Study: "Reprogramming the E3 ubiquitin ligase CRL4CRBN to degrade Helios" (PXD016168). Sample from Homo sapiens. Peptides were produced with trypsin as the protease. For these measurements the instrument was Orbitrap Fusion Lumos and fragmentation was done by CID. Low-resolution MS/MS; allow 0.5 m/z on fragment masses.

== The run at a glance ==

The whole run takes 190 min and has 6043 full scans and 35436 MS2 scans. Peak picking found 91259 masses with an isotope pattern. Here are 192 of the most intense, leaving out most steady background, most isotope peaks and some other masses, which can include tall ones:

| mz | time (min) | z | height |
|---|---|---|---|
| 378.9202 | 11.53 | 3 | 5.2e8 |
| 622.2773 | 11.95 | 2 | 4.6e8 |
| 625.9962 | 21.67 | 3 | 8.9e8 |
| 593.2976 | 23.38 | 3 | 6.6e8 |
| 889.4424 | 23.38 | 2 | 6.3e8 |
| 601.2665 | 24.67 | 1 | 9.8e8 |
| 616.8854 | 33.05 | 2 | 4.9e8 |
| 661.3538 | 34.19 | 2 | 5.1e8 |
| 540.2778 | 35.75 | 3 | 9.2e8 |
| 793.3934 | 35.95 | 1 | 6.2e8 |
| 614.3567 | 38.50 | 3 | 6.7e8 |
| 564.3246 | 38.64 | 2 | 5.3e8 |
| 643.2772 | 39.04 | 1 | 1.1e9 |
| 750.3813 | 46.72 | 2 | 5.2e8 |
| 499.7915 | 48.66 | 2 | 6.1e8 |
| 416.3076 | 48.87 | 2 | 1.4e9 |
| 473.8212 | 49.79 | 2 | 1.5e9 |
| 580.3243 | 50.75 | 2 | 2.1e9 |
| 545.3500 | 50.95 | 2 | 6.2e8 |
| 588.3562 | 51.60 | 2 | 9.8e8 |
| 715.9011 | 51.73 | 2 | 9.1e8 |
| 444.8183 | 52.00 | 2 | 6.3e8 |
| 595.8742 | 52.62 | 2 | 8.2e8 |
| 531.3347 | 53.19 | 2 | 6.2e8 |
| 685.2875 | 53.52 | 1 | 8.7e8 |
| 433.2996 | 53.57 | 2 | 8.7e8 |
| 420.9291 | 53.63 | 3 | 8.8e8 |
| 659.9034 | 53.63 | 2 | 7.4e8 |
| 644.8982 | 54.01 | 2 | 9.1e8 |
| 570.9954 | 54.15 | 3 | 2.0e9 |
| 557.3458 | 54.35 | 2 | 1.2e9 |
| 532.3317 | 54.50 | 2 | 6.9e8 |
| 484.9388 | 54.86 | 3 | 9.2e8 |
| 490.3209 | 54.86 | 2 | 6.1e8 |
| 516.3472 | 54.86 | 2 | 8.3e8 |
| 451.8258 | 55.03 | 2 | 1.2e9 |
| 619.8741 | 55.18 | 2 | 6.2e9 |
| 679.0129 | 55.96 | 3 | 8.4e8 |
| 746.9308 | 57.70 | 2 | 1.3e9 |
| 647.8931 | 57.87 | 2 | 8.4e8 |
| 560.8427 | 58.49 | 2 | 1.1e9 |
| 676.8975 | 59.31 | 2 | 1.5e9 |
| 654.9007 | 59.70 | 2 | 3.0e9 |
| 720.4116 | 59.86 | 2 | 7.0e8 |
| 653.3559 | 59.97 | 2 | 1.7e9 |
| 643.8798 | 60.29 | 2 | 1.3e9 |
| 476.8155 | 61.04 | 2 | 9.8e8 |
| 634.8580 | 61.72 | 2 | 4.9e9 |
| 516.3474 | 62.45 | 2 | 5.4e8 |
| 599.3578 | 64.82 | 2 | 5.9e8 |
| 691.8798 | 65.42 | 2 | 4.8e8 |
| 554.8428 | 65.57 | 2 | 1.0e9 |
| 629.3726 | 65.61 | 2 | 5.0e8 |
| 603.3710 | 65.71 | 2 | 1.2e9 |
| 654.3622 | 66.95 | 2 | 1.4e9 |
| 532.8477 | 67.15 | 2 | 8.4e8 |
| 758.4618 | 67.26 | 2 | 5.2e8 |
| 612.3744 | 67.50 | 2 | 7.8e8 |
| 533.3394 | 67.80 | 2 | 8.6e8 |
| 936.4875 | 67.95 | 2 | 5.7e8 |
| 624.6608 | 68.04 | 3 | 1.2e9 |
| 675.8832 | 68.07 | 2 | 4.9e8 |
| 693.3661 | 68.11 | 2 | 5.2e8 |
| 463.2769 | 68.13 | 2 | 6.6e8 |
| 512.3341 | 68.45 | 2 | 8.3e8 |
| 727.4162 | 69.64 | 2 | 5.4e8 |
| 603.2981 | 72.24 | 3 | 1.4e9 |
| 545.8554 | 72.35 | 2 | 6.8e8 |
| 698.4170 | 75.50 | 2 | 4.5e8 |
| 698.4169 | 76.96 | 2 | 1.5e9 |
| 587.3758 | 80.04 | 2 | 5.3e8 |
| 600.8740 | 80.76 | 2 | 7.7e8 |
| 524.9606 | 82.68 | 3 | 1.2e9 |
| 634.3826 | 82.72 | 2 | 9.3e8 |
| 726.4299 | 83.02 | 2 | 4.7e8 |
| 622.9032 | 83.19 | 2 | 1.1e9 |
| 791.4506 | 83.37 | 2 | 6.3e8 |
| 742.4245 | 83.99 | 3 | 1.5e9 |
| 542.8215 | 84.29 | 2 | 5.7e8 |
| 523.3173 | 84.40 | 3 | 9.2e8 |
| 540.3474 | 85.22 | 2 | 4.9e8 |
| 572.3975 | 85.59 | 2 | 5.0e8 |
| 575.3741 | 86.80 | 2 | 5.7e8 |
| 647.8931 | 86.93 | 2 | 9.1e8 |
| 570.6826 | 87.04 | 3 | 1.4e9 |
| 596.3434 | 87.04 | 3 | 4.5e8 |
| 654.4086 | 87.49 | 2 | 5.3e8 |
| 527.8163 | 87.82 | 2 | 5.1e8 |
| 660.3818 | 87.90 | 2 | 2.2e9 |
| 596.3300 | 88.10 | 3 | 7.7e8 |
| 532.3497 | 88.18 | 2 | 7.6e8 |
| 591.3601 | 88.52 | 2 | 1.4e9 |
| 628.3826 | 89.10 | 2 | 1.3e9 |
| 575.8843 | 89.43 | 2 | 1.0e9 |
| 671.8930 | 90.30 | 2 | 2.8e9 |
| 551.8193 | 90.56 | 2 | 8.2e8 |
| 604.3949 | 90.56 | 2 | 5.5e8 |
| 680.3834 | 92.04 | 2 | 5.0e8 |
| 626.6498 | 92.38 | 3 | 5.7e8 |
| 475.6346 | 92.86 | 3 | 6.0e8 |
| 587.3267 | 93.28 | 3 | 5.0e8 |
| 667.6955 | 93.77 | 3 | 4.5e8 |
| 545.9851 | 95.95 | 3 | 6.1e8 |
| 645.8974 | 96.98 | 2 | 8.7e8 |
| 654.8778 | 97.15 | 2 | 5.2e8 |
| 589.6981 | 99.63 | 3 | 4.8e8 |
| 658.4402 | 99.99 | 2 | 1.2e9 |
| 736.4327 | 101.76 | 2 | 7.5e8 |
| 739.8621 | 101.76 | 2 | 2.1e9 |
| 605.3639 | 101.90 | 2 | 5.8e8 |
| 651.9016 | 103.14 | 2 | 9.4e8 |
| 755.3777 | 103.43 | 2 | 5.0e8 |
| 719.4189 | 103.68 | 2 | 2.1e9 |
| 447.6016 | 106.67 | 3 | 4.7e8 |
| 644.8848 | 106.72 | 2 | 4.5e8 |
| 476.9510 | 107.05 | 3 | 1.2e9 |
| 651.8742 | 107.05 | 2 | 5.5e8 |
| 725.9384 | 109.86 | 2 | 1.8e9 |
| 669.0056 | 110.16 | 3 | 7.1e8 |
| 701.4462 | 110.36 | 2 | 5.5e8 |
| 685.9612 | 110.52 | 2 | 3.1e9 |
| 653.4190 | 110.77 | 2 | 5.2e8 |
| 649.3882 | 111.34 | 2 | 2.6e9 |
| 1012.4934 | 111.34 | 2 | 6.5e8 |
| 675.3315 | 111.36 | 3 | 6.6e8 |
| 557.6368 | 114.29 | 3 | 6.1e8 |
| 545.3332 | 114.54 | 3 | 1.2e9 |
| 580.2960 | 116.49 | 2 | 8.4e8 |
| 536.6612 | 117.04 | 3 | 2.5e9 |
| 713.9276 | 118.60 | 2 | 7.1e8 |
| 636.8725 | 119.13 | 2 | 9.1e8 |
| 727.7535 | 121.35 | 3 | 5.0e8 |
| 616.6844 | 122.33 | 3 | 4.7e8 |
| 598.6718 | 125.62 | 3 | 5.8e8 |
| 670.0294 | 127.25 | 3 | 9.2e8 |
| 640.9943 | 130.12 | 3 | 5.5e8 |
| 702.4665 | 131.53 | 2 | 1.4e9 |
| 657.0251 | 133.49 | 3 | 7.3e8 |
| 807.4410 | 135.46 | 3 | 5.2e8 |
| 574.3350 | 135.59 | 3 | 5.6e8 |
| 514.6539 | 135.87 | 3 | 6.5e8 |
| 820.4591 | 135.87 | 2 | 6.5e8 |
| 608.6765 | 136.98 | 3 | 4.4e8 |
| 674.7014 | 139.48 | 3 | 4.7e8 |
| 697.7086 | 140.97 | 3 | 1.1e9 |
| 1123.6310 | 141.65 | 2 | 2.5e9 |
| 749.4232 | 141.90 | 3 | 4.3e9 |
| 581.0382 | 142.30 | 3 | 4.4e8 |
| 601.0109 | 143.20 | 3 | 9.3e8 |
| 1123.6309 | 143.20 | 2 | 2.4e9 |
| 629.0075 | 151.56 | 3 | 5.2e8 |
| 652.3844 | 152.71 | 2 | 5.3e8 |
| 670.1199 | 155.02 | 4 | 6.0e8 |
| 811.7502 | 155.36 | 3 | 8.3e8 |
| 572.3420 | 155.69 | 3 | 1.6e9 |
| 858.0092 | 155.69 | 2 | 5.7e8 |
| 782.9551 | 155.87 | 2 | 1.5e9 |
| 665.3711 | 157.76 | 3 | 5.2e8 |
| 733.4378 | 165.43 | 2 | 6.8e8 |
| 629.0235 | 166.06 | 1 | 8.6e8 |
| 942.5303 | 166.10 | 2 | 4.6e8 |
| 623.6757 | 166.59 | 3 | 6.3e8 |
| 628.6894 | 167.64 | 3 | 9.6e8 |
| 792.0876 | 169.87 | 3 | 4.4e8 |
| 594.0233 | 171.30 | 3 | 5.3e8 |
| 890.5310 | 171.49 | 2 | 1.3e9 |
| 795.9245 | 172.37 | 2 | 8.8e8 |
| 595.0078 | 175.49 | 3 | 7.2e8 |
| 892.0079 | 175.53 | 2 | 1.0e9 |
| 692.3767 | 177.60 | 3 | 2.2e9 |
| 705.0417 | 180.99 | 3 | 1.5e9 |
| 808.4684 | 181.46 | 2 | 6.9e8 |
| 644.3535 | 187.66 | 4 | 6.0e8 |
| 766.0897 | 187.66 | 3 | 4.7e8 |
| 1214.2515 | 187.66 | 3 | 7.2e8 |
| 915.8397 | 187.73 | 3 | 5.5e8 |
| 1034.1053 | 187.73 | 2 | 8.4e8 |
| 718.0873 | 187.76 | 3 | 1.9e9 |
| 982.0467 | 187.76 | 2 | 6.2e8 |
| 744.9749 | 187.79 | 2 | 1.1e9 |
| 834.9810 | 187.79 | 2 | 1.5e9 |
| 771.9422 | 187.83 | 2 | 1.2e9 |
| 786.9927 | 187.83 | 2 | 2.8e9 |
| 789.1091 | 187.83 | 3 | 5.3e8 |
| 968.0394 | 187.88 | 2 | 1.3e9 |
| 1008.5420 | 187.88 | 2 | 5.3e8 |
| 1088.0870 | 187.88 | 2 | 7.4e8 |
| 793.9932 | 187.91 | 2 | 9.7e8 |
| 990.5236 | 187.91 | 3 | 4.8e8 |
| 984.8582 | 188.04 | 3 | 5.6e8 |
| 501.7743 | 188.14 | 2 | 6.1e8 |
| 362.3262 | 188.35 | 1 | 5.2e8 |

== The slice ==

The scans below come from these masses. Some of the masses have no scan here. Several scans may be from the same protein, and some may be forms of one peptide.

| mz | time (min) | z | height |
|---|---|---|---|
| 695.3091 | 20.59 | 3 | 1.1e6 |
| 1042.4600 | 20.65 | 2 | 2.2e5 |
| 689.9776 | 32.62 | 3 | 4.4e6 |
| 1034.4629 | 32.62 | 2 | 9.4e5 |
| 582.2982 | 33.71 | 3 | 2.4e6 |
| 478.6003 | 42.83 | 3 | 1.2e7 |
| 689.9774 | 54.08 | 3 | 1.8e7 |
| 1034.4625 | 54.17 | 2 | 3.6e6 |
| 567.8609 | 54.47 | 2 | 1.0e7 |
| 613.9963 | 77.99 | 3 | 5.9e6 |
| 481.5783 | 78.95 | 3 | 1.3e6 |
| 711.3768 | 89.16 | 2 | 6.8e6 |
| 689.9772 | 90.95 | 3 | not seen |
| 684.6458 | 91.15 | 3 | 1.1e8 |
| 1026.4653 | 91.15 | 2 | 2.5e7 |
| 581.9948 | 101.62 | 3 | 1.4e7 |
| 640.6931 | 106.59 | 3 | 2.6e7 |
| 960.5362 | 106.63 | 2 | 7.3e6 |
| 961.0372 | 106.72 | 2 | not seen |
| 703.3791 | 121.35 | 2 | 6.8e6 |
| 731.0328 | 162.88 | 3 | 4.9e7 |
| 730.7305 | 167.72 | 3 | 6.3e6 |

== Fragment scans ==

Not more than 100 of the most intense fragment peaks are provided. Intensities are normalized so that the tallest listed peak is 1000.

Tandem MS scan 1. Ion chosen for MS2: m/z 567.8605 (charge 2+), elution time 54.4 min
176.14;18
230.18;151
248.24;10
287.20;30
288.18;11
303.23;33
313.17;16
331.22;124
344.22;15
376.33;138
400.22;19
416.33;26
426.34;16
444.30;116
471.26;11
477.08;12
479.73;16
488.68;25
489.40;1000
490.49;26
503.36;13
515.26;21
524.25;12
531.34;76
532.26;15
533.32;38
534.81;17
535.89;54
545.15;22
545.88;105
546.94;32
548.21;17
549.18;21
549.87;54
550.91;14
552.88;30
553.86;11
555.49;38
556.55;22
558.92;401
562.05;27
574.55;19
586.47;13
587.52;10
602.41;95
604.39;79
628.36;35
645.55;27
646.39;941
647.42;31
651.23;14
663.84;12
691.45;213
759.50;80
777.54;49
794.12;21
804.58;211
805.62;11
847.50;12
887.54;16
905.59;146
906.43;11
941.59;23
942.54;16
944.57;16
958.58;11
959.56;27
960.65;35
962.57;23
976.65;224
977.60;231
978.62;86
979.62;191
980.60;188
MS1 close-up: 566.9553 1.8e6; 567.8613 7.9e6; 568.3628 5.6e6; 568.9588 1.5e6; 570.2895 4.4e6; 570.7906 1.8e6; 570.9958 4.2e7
Explained peaks: no ion series assigned
Suggested sequence: not identified

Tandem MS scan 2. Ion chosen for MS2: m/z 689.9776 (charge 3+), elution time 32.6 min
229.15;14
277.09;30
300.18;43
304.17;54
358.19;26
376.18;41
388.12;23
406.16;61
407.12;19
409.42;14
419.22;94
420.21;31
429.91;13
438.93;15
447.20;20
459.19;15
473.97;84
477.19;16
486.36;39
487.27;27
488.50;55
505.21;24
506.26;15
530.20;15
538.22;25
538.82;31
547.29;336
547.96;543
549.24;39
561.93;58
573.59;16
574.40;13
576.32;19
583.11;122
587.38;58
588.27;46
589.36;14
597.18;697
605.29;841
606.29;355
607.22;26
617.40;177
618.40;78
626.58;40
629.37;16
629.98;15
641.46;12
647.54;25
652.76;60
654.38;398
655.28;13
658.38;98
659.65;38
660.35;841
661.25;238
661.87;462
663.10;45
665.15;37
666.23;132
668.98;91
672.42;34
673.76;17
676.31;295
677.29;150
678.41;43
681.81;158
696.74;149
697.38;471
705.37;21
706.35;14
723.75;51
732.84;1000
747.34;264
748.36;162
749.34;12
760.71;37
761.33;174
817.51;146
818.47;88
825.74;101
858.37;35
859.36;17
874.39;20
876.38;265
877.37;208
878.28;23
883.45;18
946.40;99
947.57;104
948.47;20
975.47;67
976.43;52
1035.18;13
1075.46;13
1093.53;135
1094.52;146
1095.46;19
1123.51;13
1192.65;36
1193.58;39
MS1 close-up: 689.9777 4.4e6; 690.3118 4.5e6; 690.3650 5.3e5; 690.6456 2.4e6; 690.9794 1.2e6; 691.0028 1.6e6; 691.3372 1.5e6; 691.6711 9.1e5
Explained peaks:
y2 +ER: 304.17
y3 +D: 419.22
y5 +GE: 605.29
y6 +A: 676.31
y7 +A: 747.34
y8 +E: 876.38
y9 +V: 975.47
y10²⁺ +M[Oxidation]: 561.93
b1 +[TMT6plex]-Q: 358.19
b2 +Q: 486.36
b3 +M: 617.40
b5 +AE: 817.51
b6 +E: 946.40
b6²⁺: 473.97
b7 +M[Oxidation]: 1093.53
b7²⁺: 547.29
b8 +V: 1192.65
b8²⁺: 597.18
b10²⁺ +EA: 696.74
b11²⁺ +A: 732.84
b12²⁺ +G: 761.33
b13²⁺ +E: 825.74
b15²⁺ +DE: 947.57
y6-H2O: 658.38
y8-H2O: 858.37
y12-H2O²⁺: 681.81
a4: 660.35
y3 iso1: 420.21
y5 iso1: 606.29
b3 iso1: 618.40
y6 iso1: 677.29
y7 iso1: 748.36
b5 iso1: 818.47
y8-H2O iso1: 859.36
y9 iso1: 976.43
Suggested sequence: [TMT6plex]-QQMAEEM[Oxidation]VEAAGEDER (99%)
Protein: Splicing factor 3B subunit 3 (SF3B3, Q15393)

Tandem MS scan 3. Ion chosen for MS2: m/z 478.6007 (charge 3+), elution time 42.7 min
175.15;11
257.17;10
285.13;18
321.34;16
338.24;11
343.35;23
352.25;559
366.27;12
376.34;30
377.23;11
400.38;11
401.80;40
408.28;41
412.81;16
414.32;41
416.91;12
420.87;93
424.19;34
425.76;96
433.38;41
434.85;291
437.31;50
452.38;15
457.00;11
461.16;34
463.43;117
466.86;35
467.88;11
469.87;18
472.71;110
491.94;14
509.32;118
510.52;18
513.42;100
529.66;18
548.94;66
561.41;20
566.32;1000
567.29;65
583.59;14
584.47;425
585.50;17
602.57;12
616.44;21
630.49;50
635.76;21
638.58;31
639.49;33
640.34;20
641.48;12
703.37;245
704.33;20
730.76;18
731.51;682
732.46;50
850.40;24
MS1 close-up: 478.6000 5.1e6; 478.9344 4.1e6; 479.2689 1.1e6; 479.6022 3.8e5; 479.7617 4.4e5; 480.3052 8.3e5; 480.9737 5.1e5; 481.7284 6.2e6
Explained peaks:
y4: 509.32
y5 +G: 566.32
y6 +H: 703.37
y6²⁺: 352.25
y7 +F: 850.40
b2 +[TMT6plex]-AI: 414.32
b3 +V: 513.42
b4 +A: 584.47
b5 +F: 731.51
b6²⁺ +H: 434.85
b7²⁺ +G: 463.43
b9²⁺ +GN: 548.94
b10²⁺ +Y: 630.49
y7²⁺ or b6-H2O²⁺: 425.76
precursor-H2O³⁺: 472.71
y4 iso1: 510.52
b4 iso1: 585.50
y6 iso1: 704.33
b5 iso1: 732.46
Suggested sequence: [TMT6plex]-AIVAFHGGNYR (99%)
Protein: Homeobox protein SIX6 (SIX6, O95475)

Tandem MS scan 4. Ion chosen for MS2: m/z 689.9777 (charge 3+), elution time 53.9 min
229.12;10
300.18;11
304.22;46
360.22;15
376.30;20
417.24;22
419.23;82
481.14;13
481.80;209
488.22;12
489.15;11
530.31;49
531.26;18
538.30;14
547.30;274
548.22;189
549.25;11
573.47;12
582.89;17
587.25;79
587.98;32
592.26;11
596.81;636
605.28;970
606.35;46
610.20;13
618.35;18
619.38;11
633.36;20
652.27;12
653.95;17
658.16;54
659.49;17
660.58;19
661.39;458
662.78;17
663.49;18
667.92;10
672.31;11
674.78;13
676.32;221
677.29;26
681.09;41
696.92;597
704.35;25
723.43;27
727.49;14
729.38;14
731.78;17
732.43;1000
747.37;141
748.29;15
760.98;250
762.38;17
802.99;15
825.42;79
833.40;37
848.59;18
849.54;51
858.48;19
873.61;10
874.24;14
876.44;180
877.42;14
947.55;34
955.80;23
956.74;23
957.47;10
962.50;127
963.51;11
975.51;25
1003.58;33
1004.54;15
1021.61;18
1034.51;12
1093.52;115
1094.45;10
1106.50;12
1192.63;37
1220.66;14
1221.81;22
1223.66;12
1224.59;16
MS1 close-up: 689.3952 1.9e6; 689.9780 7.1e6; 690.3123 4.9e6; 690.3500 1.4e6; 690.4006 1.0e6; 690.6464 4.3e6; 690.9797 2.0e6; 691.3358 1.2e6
Same precursor as scan 2, but 21 min later. A modification may sit on another residue here, which would move the fragments between the two sites. Shared peaks include scan 2's b15²⁺, y2, y3, y5, y6, y7, y8 and y9.
Explained peaks:
y2 +ER: 304.22
y3 +D: 419.23
y5 +GE: 605.28
y6 +A: 676.32
y7 +A: 747.37
y8 +E: 876.44
y9 +V: 975.51
b3 +[TMT6plex]-QQM[Oxidation]: 633.36
b4 +A: 704.35
b5 +E: 833.40
b5²⁺: 417.24
b6 +E: 962.50
b6²⁺: 481.80
b7 +M: 1093.52
b7²⁺: 547.30
b8 +V: 1192.63
b8²⁺: 596.81
b9²⁺ +E: 661.39
b10²⁺ +A: 696.92
b11²⁺ +A: 732.43
b12²⁺ +G: 760.98
b13²⁺ +E: 825.42
b15²⁺ +DE: 947.55
y4-H2O: 530.31
y5-H2O: 587.25
b8-H2O²⁺: 587.98
b11-H2O²⁺: 723.43
y4-H2O iso1: 531.26
y5 iso1: 606.35
y6 iso1: 677.29
y7 iso1: 748.29
y8 iso1: 877.42
b6 iso1: 963.51
b7 iso1: 1094.45
Suggested sequence: [TMT6plex]-QQM[Oxidation]AEEMVEAAGEDER (99%)
Protein: Splicing factor 3B subunit 3 (SF3B3, Q15393)

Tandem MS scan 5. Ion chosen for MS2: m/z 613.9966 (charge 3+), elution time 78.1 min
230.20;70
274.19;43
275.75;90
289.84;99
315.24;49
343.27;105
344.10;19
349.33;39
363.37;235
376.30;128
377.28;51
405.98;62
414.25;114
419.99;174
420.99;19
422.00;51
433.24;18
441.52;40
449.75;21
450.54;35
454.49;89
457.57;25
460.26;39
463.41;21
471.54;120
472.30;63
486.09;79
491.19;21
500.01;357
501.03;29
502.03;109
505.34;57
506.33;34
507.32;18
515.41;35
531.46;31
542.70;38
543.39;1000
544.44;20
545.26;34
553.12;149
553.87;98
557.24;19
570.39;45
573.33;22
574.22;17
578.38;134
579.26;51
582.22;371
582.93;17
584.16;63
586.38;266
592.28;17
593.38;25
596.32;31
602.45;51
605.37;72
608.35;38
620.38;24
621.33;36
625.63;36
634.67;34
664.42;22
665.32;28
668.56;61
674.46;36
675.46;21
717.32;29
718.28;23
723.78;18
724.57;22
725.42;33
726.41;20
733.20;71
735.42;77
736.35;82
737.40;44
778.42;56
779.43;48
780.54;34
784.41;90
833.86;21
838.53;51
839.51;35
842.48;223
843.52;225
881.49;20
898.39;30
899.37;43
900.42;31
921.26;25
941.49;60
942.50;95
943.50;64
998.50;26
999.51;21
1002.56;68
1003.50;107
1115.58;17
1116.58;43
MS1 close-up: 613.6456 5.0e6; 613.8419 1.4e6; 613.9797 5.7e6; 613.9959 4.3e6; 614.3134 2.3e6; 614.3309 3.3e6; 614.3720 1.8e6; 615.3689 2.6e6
Explained peaks:
y2 +VR: 274.19
y4 +GE: 460.26
y5 +I: 573.33
y6 +T: 674.46
y8 +PA: 842.48
y9 +C[Carbamidomethyl]: 1002.56
y9²⁺: 502.03
y10 +I: 1115.58
b3 +[TMT6plex]-NPH: 578.38
b3²⁺: 289.84
b4 +F: 725.42
b4²⁺: 363.37
b5 +I: 838.53
b5²⁺: 419.99
b6 +C[Carbamidomethyl]: 998.50
b6²⁺ or y13³⁺: 500.01
b3 iso1: 579.26
y6 iso1: 675.46
b4 iso1: 726.41
b5 iso1: 839.51
b6 iso1: 999.51
Suggested sequence: [TMT6plex]-NPHFIC[Carbamidomethyl]PATIGEVR (99%)
Protein: Polycomb protein SCMH1 (SCMH1, Q96GD3)

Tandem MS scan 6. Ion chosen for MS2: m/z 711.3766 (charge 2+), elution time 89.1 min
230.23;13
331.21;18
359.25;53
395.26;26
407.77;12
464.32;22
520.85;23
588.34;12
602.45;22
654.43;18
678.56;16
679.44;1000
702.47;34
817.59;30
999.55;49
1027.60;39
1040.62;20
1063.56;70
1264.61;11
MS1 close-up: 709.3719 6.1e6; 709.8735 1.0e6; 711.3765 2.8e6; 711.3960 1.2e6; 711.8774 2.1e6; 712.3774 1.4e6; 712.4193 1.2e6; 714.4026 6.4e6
Explained peaks:
y8: 1063.56
b1 +[TMT6plex]-E: 359.25
b4 +PVV: 654.43
b5 +Y: 817.59
a1: 331.21
precursor-H2O²⁺: 702.47
Suggested sequence: [TMT6plex]-EPVVYPWM[Oxidation]R (90%)
Protein: Homeobox protein Hox-B4 (HOXB4, P17483)

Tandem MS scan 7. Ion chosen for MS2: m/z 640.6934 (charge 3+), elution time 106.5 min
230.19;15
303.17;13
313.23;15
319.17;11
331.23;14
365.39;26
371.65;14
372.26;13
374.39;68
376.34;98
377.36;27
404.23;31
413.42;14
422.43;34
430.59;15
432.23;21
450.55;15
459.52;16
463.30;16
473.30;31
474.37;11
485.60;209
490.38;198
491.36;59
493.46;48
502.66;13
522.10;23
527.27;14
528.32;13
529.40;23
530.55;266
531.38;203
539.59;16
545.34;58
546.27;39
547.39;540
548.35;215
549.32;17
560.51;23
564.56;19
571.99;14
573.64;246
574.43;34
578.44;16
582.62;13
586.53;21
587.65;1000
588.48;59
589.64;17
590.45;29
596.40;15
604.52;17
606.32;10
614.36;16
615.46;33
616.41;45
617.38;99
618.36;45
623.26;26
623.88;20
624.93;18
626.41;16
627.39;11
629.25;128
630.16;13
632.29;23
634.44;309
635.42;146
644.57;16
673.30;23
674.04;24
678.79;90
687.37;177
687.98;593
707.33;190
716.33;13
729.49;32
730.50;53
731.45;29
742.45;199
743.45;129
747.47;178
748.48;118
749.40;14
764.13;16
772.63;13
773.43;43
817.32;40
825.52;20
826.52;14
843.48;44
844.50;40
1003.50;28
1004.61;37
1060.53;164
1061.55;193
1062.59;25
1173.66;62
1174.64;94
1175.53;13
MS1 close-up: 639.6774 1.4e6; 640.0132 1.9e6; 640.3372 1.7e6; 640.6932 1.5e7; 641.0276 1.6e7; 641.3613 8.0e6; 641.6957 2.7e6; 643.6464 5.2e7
Explained peaks:
y1 +K[TMT6plex]: 376.34
y2 +N: 490.38
y3 +G: 547.39
y4 +S: 634.44
y5 +L: 747.47
y5²⁺: 374.39
b5: 742.45
b6 +T: 843.48
b7 +C[Carbamidomethyl]: 1003.50
b8 +G: 1060.53
b9 +I: 1173.66
b9²⁺: 587.65
y2-NH3: 473.30
y3-H2O: 529.40
y4-H2O: 616.41
y4-NH3: 617.38
y5-H2O: 729.49
y5-NH3: 730.50
a4: 615.46
y1 iso1: 377.36
y2-NH3 iso1: 474.37
y2 iso1: 491.36
y3 iso1: 548.35
y4-NH3 iso1: 618.36
y4 iso1: 635.42
y5-NH3 iso1: 731.45
Suggested sequence: [TMT6plex]-QGDLVTC[Carbamidomethyl]GILSGNK[TMT6plex] (99%)
Protein: Iron-responsive element-binding protein 2 (IREB2, P48200)

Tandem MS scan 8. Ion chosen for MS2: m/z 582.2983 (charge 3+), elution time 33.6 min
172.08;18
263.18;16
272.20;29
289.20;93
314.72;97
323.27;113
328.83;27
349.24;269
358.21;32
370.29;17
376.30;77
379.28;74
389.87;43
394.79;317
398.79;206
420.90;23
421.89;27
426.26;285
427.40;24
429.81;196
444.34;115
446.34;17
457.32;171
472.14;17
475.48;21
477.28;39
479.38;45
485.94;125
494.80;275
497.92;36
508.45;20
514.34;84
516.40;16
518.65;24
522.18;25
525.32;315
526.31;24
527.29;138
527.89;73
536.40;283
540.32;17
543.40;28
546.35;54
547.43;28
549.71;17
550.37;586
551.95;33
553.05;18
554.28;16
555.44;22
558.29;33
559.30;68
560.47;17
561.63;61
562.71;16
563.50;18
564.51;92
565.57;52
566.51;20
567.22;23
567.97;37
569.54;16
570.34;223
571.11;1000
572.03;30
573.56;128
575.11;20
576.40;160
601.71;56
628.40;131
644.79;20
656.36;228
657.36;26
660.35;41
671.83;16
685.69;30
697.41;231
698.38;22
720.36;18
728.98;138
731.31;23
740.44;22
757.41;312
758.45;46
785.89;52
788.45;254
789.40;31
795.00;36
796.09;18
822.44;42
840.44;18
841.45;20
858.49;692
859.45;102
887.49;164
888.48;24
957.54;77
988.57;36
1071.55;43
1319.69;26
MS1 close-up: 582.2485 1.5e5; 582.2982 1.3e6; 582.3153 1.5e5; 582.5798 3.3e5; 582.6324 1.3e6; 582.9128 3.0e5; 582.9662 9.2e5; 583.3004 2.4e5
Explained peaks:
y2 +NR: 289.20
y3 +H: 426.26
y4 +V: 525.32
y5 +M: 656.36
y5²⁺: 328.83
y6 +T: 757.41
y6²⁺: 379.28
y7 +T: 858.49
y7²⁺: 429.81
y8 +V: 957.54
y8²⁺: 479.38
y9²⁺ +C[Carbamidomethyl]: 559.30
y11²⁺ +GN: 644.79
b2 +[TMT6plex]-GA: 358.21
b3 +V: 457.32
b4 +G: 514.34
b5 +N: 628.40
b5²⁺: 314.72
b6 +C[Carbamidomethyl]: 788.45
b6²⁺: 394.79
b7 +V: 887.49
b7²⁺: 444.34
b8 +T: 988.57
b8²⁺: 494.80
b11 +TMV: 1319.69
b11²⁺: 660.35
b12²⁺ +H: 728.98
b13²⁺ +N: 785.89
y2-NH3: 272.20
y6-NH3: 740.44
y7-NH3: 841.45
y9-H2O²⁺: 550.37
b8-H2O²⁺: 485.94
b9-H2O: 1071.55
b9-H2O²⁺: 536.40
precursor-H2O³⁺: 576.40
y3 iso1: 427.40
y4 iso1: 526.31
y5 iso1: 657.36
y6 iso1: 758.45
b6 iso1: 789.40
y7 iso1: 859.45
b7 iso1: 888.48
Suggested sequence: [TMT6plex]-GAVGNC[Carbamidomethyl]VTTMVHNR (99%)
Protein: Centrosomal protein of 131 kDa (CEP131, Q9UPN4)

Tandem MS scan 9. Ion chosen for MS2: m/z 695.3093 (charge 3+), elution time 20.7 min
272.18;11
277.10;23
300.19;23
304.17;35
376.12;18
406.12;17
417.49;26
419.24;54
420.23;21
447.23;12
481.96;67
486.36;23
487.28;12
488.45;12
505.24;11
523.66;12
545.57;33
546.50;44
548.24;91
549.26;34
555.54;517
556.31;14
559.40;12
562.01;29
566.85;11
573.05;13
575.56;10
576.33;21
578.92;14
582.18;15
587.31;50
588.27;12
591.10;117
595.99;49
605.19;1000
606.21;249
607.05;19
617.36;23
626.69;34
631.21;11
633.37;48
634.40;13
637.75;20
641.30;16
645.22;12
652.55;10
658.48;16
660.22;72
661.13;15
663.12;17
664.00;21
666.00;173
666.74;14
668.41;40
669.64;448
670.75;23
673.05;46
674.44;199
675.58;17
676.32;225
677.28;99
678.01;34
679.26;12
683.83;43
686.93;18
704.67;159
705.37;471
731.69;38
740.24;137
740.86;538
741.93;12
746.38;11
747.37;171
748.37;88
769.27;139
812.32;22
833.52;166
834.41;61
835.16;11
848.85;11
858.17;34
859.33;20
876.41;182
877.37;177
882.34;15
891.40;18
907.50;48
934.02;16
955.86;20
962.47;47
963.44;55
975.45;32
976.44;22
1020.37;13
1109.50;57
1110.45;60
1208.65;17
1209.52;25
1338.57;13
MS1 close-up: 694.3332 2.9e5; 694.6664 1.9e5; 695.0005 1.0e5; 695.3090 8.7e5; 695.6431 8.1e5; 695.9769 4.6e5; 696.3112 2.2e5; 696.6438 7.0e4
Compared with scan 4, the neutral mass is about 15.99 Da heavier. Recurring here: that scan's b6, y2, y3, y5, y6, y7, y8 and y9. Shifted by that mass, divided by the ion's charge: scan 4's b7 to 1109.50, b7²⁺ to 555.54, b9²⁺ to 669.64, b10²⁺ to 704.67, b11²⁺ to 740.24.
Explained peaks:
y2 +ER: 304.17
y3 +D: 419.24
y4 +E: 548.24
y5 +G: 605.19
y6 +A: 676.32
y7 +A: 747.37
y8 +E: 876.41
y9 +V: 975.45
y10²⁺ +M[Oxidation]: 562.01
b2 +[TMT6plex]-QQ: 486.36
b3 +M[Oxidation]: 633.37
b6 +AEE: 962.47
b7 +M[Oxidation]: 1109.50
b7²⁺: 555.54
b9²⁺ +VE: 669.64
b10²⁺ +A: 704.67
b11²⁺ +A: 740.24
b12²⁺ +G: 769.27
y5-H2O: 587.31
y11-H2O²⁺: 617.36
b8-H2O²⁺: 595.99
b5 or b13²⁺: 833.52
y3 iso1: 420.23
y4 iso1: 549.26
y5-H2O iso1: 588.27
y5 iso1: 606.21
b3 iso1: 634.40
y6 iso1: 677.28
y7 iso1: 748.37
y9 iso1: 976.44
Suggested sequence: [TMT6plex]-QQM[Oxidation]AEEM[Oxidation]VEAAGEDER (99%)
Protein: Splicing factor 3B subunit 3 (SF3B3, Q15393)

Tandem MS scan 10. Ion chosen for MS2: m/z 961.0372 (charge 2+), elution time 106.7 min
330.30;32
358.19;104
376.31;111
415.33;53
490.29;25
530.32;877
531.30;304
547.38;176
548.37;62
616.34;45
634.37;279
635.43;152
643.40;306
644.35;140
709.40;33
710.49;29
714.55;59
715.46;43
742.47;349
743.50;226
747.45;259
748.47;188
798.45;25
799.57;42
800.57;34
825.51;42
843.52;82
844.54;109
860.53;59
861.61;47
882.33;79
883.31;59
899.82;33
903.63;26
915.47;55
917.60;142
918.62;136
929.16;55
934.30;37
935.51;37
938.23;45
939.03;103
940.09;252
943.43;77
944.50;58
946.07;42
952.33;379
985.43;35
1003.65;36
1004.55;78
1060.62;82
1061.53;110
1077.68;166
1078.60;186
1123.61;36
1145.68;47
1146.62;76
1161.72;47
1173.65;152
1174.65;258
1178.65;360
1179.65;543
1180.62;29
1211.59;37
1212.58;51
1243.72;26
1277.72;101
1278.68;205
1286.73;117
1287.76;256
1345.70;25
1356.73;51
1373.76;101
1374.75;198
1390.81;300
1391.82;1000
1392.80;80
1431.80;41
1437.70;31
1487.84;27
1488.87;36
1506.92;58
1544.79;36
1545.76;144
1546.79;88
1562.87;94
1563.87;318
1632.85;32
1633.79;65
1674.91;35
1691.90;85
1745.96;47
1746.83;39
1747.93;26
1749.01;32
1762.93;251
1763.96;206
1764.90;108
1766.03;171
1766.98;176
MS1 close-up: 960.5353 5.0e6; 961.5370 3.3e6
Explained peaks:
y1 +K[TMT6plex]: 376.31
y2 +N: 490.29
y3 +G: 547.38
y4 +S: 634.37
y5 +L: 747.45
y6 +I: 860.53
y7 +G: 917.60
y8 +C[Carbamidomethyl]: 1077.68
y9 +T: 1178.65
y10 +V: 1277.72
y11 +L: 1390.81
y13 +GD: 1562.87
b1 +[TMT6plex]-Q: 358.19
b2 +G: 415.33
b3 +D: 530.32
b4 +L: 643.40
b5 +V: 742.47
b6 +T: 843.52
b7 +C[Carbamidomethyl]: 1003.65
b9 +GI: 1173.65
b10 +L: 1286.73
b11 +S: 1373.76
b13 +GN: 1544.79
y4-H2O: 616.34
y9-NH3: 1161.72
y12-H2O: 1487.84
y12-NH3: 1488.87
y13-NH3: 1545.76
b6-H2O: 825.51
b7-H2O: 985.43
b11-NH3: 1356.73
a1: 330.30
a5: 714.55
a9: 1145.68
b8 or y8-NH3: 1060.62
b3 iso1: 531.30
y3 iso1: 548.37
y4 iso1: 635.43
b4 iso1: 644.35
y13-NH3 iso1: 1546.79
Suggested sequence: [TMT6plex]-QGDLVTC[Carbamidomethyl]GILSGNK[TMT6plex] as its M+1 isotope (99%)
Protein: Iron-responsive element-binding protein 2 (IREB2, P48200)

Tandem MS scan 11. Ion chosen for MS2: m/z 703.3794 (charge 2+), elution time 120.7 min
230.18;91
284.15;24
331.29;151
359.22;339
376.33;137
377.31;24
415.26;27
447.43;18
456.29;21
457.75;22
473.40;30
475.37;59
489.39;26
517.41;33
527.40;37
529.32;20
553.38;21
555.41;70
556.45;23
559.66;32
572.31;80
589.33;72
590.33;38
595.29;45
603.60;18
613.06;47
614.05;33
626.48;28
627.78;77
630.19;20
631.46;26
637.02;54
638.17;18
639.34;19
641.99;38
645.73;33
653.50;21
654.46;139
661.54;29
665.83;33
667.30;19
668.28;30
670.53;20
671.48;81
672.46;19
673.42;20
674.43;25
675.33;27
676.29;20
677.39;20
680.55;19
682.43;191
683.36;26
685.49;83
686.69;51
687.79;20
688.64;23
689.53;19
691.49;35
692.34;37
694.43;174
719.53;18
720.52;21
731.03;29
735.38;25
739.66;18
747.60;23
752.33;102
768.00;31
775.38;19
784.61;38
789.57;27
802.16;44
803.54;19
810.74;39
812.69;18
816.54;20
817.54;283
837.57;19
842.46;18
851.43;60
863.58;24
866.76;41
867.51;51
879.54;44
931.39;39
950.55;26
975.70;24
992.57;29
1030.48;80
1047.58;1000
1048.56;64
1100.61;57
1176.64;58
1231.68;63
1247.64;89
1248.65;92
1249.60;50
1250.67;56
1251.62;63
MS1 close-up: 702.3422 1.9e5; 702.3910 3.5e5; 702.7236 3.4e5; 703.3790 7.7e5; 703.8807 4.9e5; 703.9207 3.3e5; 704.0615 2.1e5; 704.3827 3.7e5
Compared with scan 6, this peptide measures about 15.99 Da lighter. The peaks in common include that scan's b1, b4 and b5. Moved by the same mass: scan 6's y8 to 1047.58.
Explained peaks:
y4: 589.33
y5 +Y: 752.33
y6 +V: 851.43
y7 +V: 950.55
y8 +P: 1047.58
b1 +[TMT6plex]-E: 359.22
b2 +P: 456.29
b3 +V: 555.41
b4 +V: 654.46
b5 +Y: 817.54
b7 +PW: 1100.61
b8 +M: 1231.68
y4-NH3: 572.31
y5-NH3: 735.38
y8-NH3: 1030.48
a1: 331.29
a3: 527.40
a4: 626.48
precursor-H2O²⁺: 694.43
b3 iso1: 556.45
y4 iso1: 590.33
y8 iso1: 1048.56
Suggested sequence: [TMT6plex]-EPVVYPWMR (99%)
Protein: Homeobox protein Hox-B4 (HOXB4, P17483)

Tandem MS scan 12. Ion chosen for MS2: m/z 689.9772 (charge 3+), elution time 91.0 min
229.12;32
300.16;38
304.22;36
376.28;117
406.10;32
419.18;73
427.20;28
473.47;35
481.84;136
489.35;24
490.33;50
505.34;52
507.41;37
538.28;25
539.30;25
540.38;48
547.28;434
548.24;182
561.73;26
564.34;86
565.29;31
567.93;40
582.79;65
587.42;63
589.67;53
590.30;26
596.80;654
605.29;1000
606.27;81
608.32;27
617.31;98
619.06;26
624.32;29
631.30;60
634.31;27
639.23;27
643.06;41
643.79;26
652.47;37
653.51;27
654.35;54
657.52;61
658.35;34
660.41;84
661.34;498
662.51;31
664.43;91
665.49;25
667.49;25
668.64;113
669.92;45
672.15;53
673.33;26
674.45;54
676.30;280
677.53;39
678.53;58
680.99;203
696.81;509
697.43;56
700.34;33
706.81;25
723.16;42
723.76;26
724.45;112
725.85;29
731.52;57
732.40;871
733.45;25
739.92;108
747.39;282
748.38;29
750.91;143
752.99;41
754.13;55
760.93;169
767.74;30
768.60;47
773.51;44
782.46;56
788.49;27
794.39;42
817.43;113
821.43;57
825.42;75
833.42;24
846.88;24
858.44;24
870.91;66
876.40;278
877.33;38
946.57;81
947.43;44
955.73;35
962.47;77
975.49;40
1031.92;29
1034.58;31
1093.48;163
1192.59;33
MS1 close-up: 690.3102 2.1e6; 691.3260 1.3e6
Same precursor as scan 2, but 58 min later. Recurring here: scan 2's y2, y3, y5, y6, y7, y8, y9 and y10²⁺.
Explained peaks:
y2 +ER: 304.22
y3 +D: 419.18
y4 +E: 548.24
y5 +G: 605.29
y6 +A: 676.30
y7 +A: 747.39
y8 +E: 876.40
y9 +V: 975.49
y10²⁺ +M[Oxidation]: 561.73
b3 +[TMT6plex]-QQM: 617.31
b5 +AE: 817.43
b6 +E: 946.57
b7 +M[Oxidation]: 1093.48
b7²⁺: 547.28
b8 +V: 1192.59
b8²⁺: 596.80
b9²⁺ +E: 661.34
b10²⁺ +A: 696.81
b11²⁺ +A: 732.40
b12²⁺ +G: 760.93
a4: 660.41
y5 iso1: 606.27
y7 iso1: 748.38
y8 iso1: 877.33
Suggested sequence: [TMT6plex]-QQMAEEM[Oxidation]VEAAGEDER (75%) / [TMT6plex]-QQM[Oxidation]AEEMVEAAGEDER (25%)
Protein: Splicing factor 3B subunit 3 (SF3B3, Q15393)

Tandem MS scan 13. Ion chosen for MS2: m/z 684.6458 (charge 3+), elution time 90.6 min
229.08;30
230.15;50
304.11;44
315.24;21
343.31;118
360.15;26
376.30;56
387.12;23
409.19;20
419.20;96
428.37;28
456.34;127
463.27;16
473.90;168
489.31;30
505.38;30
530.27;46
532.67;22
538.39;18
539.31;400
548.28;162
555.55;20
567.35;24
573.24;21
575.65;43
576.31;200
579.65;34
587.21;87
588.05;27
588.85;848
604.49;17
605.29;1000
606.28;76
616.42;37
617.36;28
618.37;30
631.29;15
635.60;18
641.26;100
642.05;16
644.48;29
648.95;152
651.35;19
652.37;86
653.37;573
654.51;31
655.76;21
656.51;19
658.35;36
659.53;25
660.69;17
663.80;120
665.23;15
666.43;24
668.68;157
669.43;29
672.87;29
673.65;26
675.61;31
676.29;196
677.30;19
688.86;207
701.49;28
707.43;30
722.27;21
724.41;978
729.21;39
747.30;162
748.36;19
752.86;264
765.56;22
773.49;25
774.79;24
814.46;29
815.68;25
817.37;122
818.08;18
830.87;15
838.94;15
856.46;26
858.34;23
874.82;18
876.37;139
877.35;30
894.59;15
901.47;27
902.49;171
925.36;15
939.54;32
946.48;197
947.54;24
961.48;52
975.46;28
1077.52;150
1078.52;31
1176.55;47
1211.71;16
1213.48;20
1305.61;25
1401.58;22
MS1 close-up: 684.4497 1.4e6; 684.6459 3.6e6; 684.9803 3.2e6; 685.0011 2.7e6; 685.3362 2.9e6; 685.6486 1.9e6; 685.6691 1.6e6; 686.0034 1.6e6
Compared with scan 2, this peptide measures about 16.00 Da lighter. Shared peaks include scan 2's b6²⁺, y2, y3, y5, y6, y7, y8 and y9. Moved by the same mass, divided by the ion's charge: scan 2's b7 to 1077.52, b7²⁺ to 539.31, b8 to 1176.55, b8²⁺ to 588.85, b10²⁺ to 688.86.
Explained peaks:
y2 +ER: 304.11
y3 +D: 419.20
y4 +E: 548.28
y5 +G: 605.29
y6 +A: 676.29
y7 +A: 747.30
y8 +E: 876.37
y9 +V: 975.46
y11²⁺ +EM: 618.37
b6: 946.48
b6²⁺: 473.90
b7 +M: 1077.52
b7²⁺: 539.31
b8 +V: 1176.55
b8²⁺: 588.85
b9 +E: 1305.61
b9²⁺: 653.37
b10²⁺ +A: 688.86
b11²⁺ +A: 724.41
b12²⁺ +G: 752.86
b15²⁺ +EDE: 939.54
y4-H2O: 530.27
y5-H2O: 587.21
y6-H2O: 658.35
y8-H2O: 858.34
b5 or b13²⁺: 817.37
y5-H2O iso1: 588.05
y5 iso1: 606.28
y6 iso1: 677.30
y7 iso1: 748.36
y8 iso1: 877.35
b6 iso1: 947.54
b7 iso1: 1078.52
Suggested sequence: [TMT6plex]-QQMAEEMVEAAGEDER (99%)
Protein: Splicing factor 3B subunit 3 (SF3B3, Q15393)

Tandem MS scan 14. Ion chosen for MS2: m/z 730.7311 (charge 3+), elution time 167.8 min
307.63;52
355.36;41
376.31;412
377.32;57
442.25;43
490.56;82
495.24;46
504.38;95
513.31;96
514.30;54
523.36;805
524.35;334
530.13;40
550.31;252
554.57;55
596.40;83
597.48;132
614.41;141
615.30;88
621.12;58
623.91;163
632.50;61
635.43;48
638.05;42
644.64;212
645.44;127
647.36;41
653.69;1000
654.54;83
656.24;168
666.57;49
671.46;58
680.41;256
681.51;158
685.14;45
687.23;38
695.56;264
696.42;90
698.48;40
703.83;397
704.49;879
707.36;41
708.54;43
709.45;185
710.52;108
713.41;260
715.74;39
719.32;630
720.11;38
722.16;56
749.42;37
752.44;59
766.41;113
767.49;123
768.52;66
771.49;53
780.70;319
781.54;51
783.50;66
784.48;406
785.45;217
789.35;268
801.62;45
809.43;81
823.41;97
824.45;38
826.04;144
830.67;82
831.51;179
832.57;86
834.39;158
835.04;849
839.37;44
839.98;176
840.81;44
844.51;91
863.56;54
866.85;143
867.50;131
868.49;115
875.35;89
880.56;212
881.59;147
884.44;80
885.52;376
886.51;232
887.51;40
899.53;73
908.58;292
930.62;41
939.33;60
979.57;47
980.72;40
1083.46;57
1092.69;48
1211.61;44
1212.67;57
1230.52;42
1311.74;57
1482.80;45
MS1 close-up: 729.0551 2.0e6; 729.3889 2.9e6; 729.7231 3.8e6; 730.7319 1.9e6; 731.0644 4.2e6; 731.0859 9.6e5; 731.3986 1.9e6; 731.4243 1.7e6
Explained peaks:
y1 +K[TMT6plex]: 376.31
y2 +F: 523.36
y3 +W: 709.45
y3²⁺: 355.36
y4 +N: 823.41
y5 +G: 880.56
y6 +V: 979.57
y6²⁺: 490.56
y9²⁺ +PTQ: 653.69
y10²⁺ +T: 703.83
y12²⁺ +GL: 789.35
y14²⁺ +AT: 875.35
b4: 442.25
b5 +A: 513.31
b6 +T: 614.41
b7 +G: 671.46
b8 +L: 784.48
b9 +T: 885.52
b11 +PT: 1083.46
b12 +Q: 1211.61
b13²⁺ +V: 656.24
b16²⁺ +GNW: 834.39
y5-NH3: 863.56
y13-H2O²⁺: 830.67
b5-H2O: 495.24
b8-H2O: 766.41
b8-NH3: 767.49
b9-H2O: 867.50
b12-H2O²⁺: 597.48
y1 iso1: 377.32
y2 iso1: 524.35
y3 iso1: 710.52
b8-NH3 iso1: 768.52
b8 iso1: 785.45
y4 iso1: 824.45
y5 iso1: 881.59
b9 iso1: 886.51
Suggested sequence: ELAQATGLTPTQVGNWFK[TMT6plex] (99%)
Protein: Homeobox protein SIX6 (SIX6, O95475) (or a close relative)

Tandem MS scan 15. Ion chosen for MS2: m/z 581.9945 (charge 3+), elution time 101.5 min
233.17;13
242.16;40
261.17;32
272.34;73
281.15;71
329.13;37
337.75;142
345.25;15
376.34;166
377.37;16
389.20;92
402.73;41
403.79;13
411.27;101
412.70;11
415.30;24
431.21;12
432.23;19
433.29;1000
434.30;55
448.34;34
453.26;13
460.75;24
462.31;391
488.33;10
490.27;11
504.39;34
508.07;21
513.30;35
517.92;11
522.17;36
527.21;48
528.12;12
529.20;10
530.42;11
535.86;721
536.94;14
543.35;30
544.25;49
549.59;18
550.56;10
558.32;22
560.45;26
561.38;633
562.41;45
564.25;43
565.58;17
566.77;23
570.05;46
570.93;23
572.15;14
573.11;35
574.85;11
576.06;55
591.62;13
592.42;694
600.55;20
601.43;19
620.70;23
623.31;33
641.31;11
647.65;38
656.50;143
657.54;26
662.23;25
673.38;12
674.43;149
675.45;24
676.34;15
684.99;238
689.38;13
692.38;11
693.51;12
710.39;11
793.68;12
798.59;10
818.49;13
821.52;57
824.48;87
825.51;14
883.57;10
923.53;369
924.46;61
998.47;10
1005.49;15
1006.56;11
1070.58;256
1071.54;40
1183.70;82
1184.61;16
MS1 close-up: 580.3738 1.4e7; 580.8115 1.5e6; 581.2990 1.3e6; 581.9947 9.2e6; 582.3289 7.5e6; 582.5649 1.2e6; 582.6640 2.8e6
Explained peaks:
y1 +K[TMT6plex]: 376.34
y2 +G: 433.29
y3 +Q: 561.38
y4 +L: 674.43
y4²⁺: 337.75
y5 +F: 821.52
y5²⁺: 411.27
y6²⁺ +V: 460.75
b2 +[TMT6plex]-EY: 522.17
b3 +T: 623.31
b5 +SN: 824.48
b6 +V: 923.53
b6²⁺: 462.31
b7 +F: 1070.58
b7²⁺: 535.86
b8 +L: 1183.70
b8²⁺: 592.42
b10²⁺ +QG: 684.99
y2-H2O: 415.30
y3-H2O: 543.35
b2-H2O: 504.39
b9²⁺ or y4-H2O: 656.50
y1 iso1: 377.37
y2 iso1: 434.30
y3 iso1: 562.41
y4 iso1: 675.45
b5 iso1: 825.51
b6 iso1: 924.46
b7 iso1: 1071.54
b8 iso1: 1184.61
Suggested sequence: [TMT6plex]-EYTSNVFLQGK[TMT6plex] (99%)
Protein: Mitochondrial genome maintenance exonuclease 1 (MGME1, Q9BQP7)

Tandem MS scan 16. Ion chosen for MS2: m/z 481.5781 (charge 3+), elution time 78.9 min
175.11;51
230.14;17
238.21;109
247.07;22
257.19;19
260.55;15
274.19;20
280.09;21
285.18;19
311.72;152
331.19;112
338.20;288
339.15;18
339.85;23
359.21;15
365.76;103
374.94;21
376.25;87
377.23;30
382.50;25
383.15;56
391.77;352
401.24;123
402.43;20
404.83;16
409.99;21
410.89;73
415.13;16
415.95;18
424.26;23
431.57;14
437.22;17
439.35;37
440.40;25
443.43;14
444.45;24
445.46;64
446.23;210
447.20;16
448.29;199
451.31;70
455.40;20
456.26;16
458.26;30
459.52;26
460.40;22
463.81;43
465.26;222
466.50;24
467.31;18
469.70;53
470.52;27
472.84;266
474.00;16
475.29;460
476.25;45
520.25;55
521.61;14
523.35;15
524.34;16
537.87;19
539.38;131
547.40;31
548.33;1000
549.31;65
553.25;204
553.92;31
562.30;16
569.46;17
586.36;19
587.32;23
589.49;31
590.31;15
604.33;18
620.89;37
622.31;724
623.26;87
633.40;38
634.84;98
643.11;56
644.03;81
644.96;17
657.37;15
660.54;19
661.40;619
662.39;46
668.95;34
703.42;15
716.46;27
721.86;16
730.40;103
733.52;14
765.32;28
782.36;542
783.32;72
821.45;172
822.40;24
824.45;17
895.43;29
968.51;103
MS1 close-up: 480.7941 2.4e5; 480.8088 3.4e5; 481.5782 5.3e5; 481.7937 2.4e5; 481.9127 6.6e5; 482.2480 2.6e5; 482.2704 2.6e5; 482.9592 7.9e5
Explained peaks:
y1 +R: 175.11
y2 +Y: 338.20
y3 +H: 475.29
y3²⁺: 238.21
y4 +F: 622.31
y4²⁺: 311.72
y5 +C[Carbamidomethyl]: 782.36
y5²⁺: 391.77
y6 +L: 895.43
y6²⁺: 448.29
b3 +[TMT6plex]-GGG: 401.24
b4 +F: 548.33
b5 +L: 661.40
b5²⁺: 331.19
b6 +C[Carbamidomethyl]: 821.45
b7 +F: 968.51
b8²⁺ +H: 553.25
b9²⁺ +Y: 634.84
y3-NH3: 458.26
b3 iso1: 402.43
y3 iso1: 476.25
b4 iso1: 549.31
y4 iso1: 623.26
b5 iso1: 662.39
y5 iso1: 783.32
b6 iso1: 822.40
Suggested sequence: [TMT6plex]-GGGFLC[Carbamidomethyl]FHYR (99%)
Protein: G patch domain-containing protein 3 (GPATCH3, Q96I76)

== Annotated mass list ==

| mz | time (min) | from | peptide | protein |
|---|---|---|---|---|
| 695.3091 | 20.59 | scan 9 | [TMT6plex]-QQM[Oxidation]AEEM[Oxidation]VEAAGEDER | SF3B3 |
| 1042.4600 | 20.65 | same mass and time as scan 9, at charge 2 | [TMT6plex]-QQM[Oxidation]AEEM[Oxidation]VEAAGEDER | SF3B3 |
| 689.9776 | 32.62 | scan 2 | [TMT6plex]-QQMAEEM[Oxidation]VEAAGEDER | SF3B3 |
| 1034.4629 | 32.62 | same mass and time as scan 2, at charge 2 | [TMT6plex]-QQMAEEM[Oxidation]VEAAGEDER | SF3B3 |
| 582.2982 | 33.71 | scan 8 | [TMT6plex]-GAVGNC[Carbamidomethyl]VTTMVHNR | CEP131 |
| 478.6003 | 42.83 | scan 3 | [TMT6plex]-AIVAFHGGNYR | SIX6 |
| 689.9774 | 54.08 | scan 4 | [TMT6plex]-QQM[Oxidation]AEEMVEAAGEDER | SF3B3 |
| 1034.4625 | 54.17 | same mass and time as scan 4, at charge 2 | [TMT6plex]-QQM[Oxidation]AEEMVEAAGEDER | SF3B3 |
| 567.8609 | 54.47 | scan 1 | unlabelled | - |
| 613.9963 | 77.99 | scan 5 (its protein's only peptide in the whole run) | [TMT6plex]-NPHFIC[Carbamidomethyl]PATIGEVR | SCMH1 (rests on one peptide) |
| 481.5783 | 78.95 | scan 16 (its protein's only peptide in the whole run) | [TMT6plex]-GGGFLC[Carbamidomethyl]FHYR | GPATCH3 (rests on one peptide) |
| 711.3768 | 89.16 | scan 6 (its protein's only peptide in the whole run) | [TMT6plex]-EPVVYPWM[Oxidation]R | HOXB4 (rests on one peptide) |
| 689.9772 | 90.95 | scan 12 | [TMT6plex]-QQMAEEM[Oxidation]VEAAGEDER (site uncertain) | SF3B3 |
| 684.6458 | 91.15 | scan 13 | [TMT6plex]-QQMAEEMVEAAGEDER | SF3B3 |
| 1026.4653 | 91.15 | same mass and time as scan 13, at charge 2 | [TMT6plex]-QQMAEEMVEAAGEDER | SF3B3 |
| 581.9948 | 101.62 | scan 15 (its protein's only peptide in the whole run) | [TMT6plex]-EYTSNVFLQGK[TMT6plex] | MGME1 (rests on one peptide) |
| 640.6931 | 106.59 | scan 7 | [TMT6plex]-QGDLVTC[Carbamidomethyl]GILSGNK[TMT6plex] | IREB2 |
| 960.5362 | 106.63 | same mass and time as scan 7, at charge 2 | [TMT6plex]-QGDLVTC[Carbamidomethyl]GILSGNK[TMT6plex] | IREB2 |
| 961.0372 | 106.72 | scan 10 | [TMT6plex]-QGDLVTC[Carbamidomethyl]GILSGNK[TMT6plex] as its M+1 isotope | IREB2 |
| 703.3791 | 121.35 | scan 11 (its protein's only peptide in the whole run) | [TMT6plex]-EPVVYPWMR | HOXB4 (rests on one peptide) |
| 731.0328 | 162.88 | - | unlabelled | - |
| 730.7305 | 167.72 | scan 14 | ELAQATGLTPTQVGNWFK[TMT6plex] | SIX6 (or a close relative) |

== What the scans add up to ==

- Scans 3 and 14: 2 peptides of Homeobox protein SIX6 (SIX6, O95475). These scans cover residues 58-68 and 160-177 of its 246 residues. 1 of the peptides could also come from a close relative.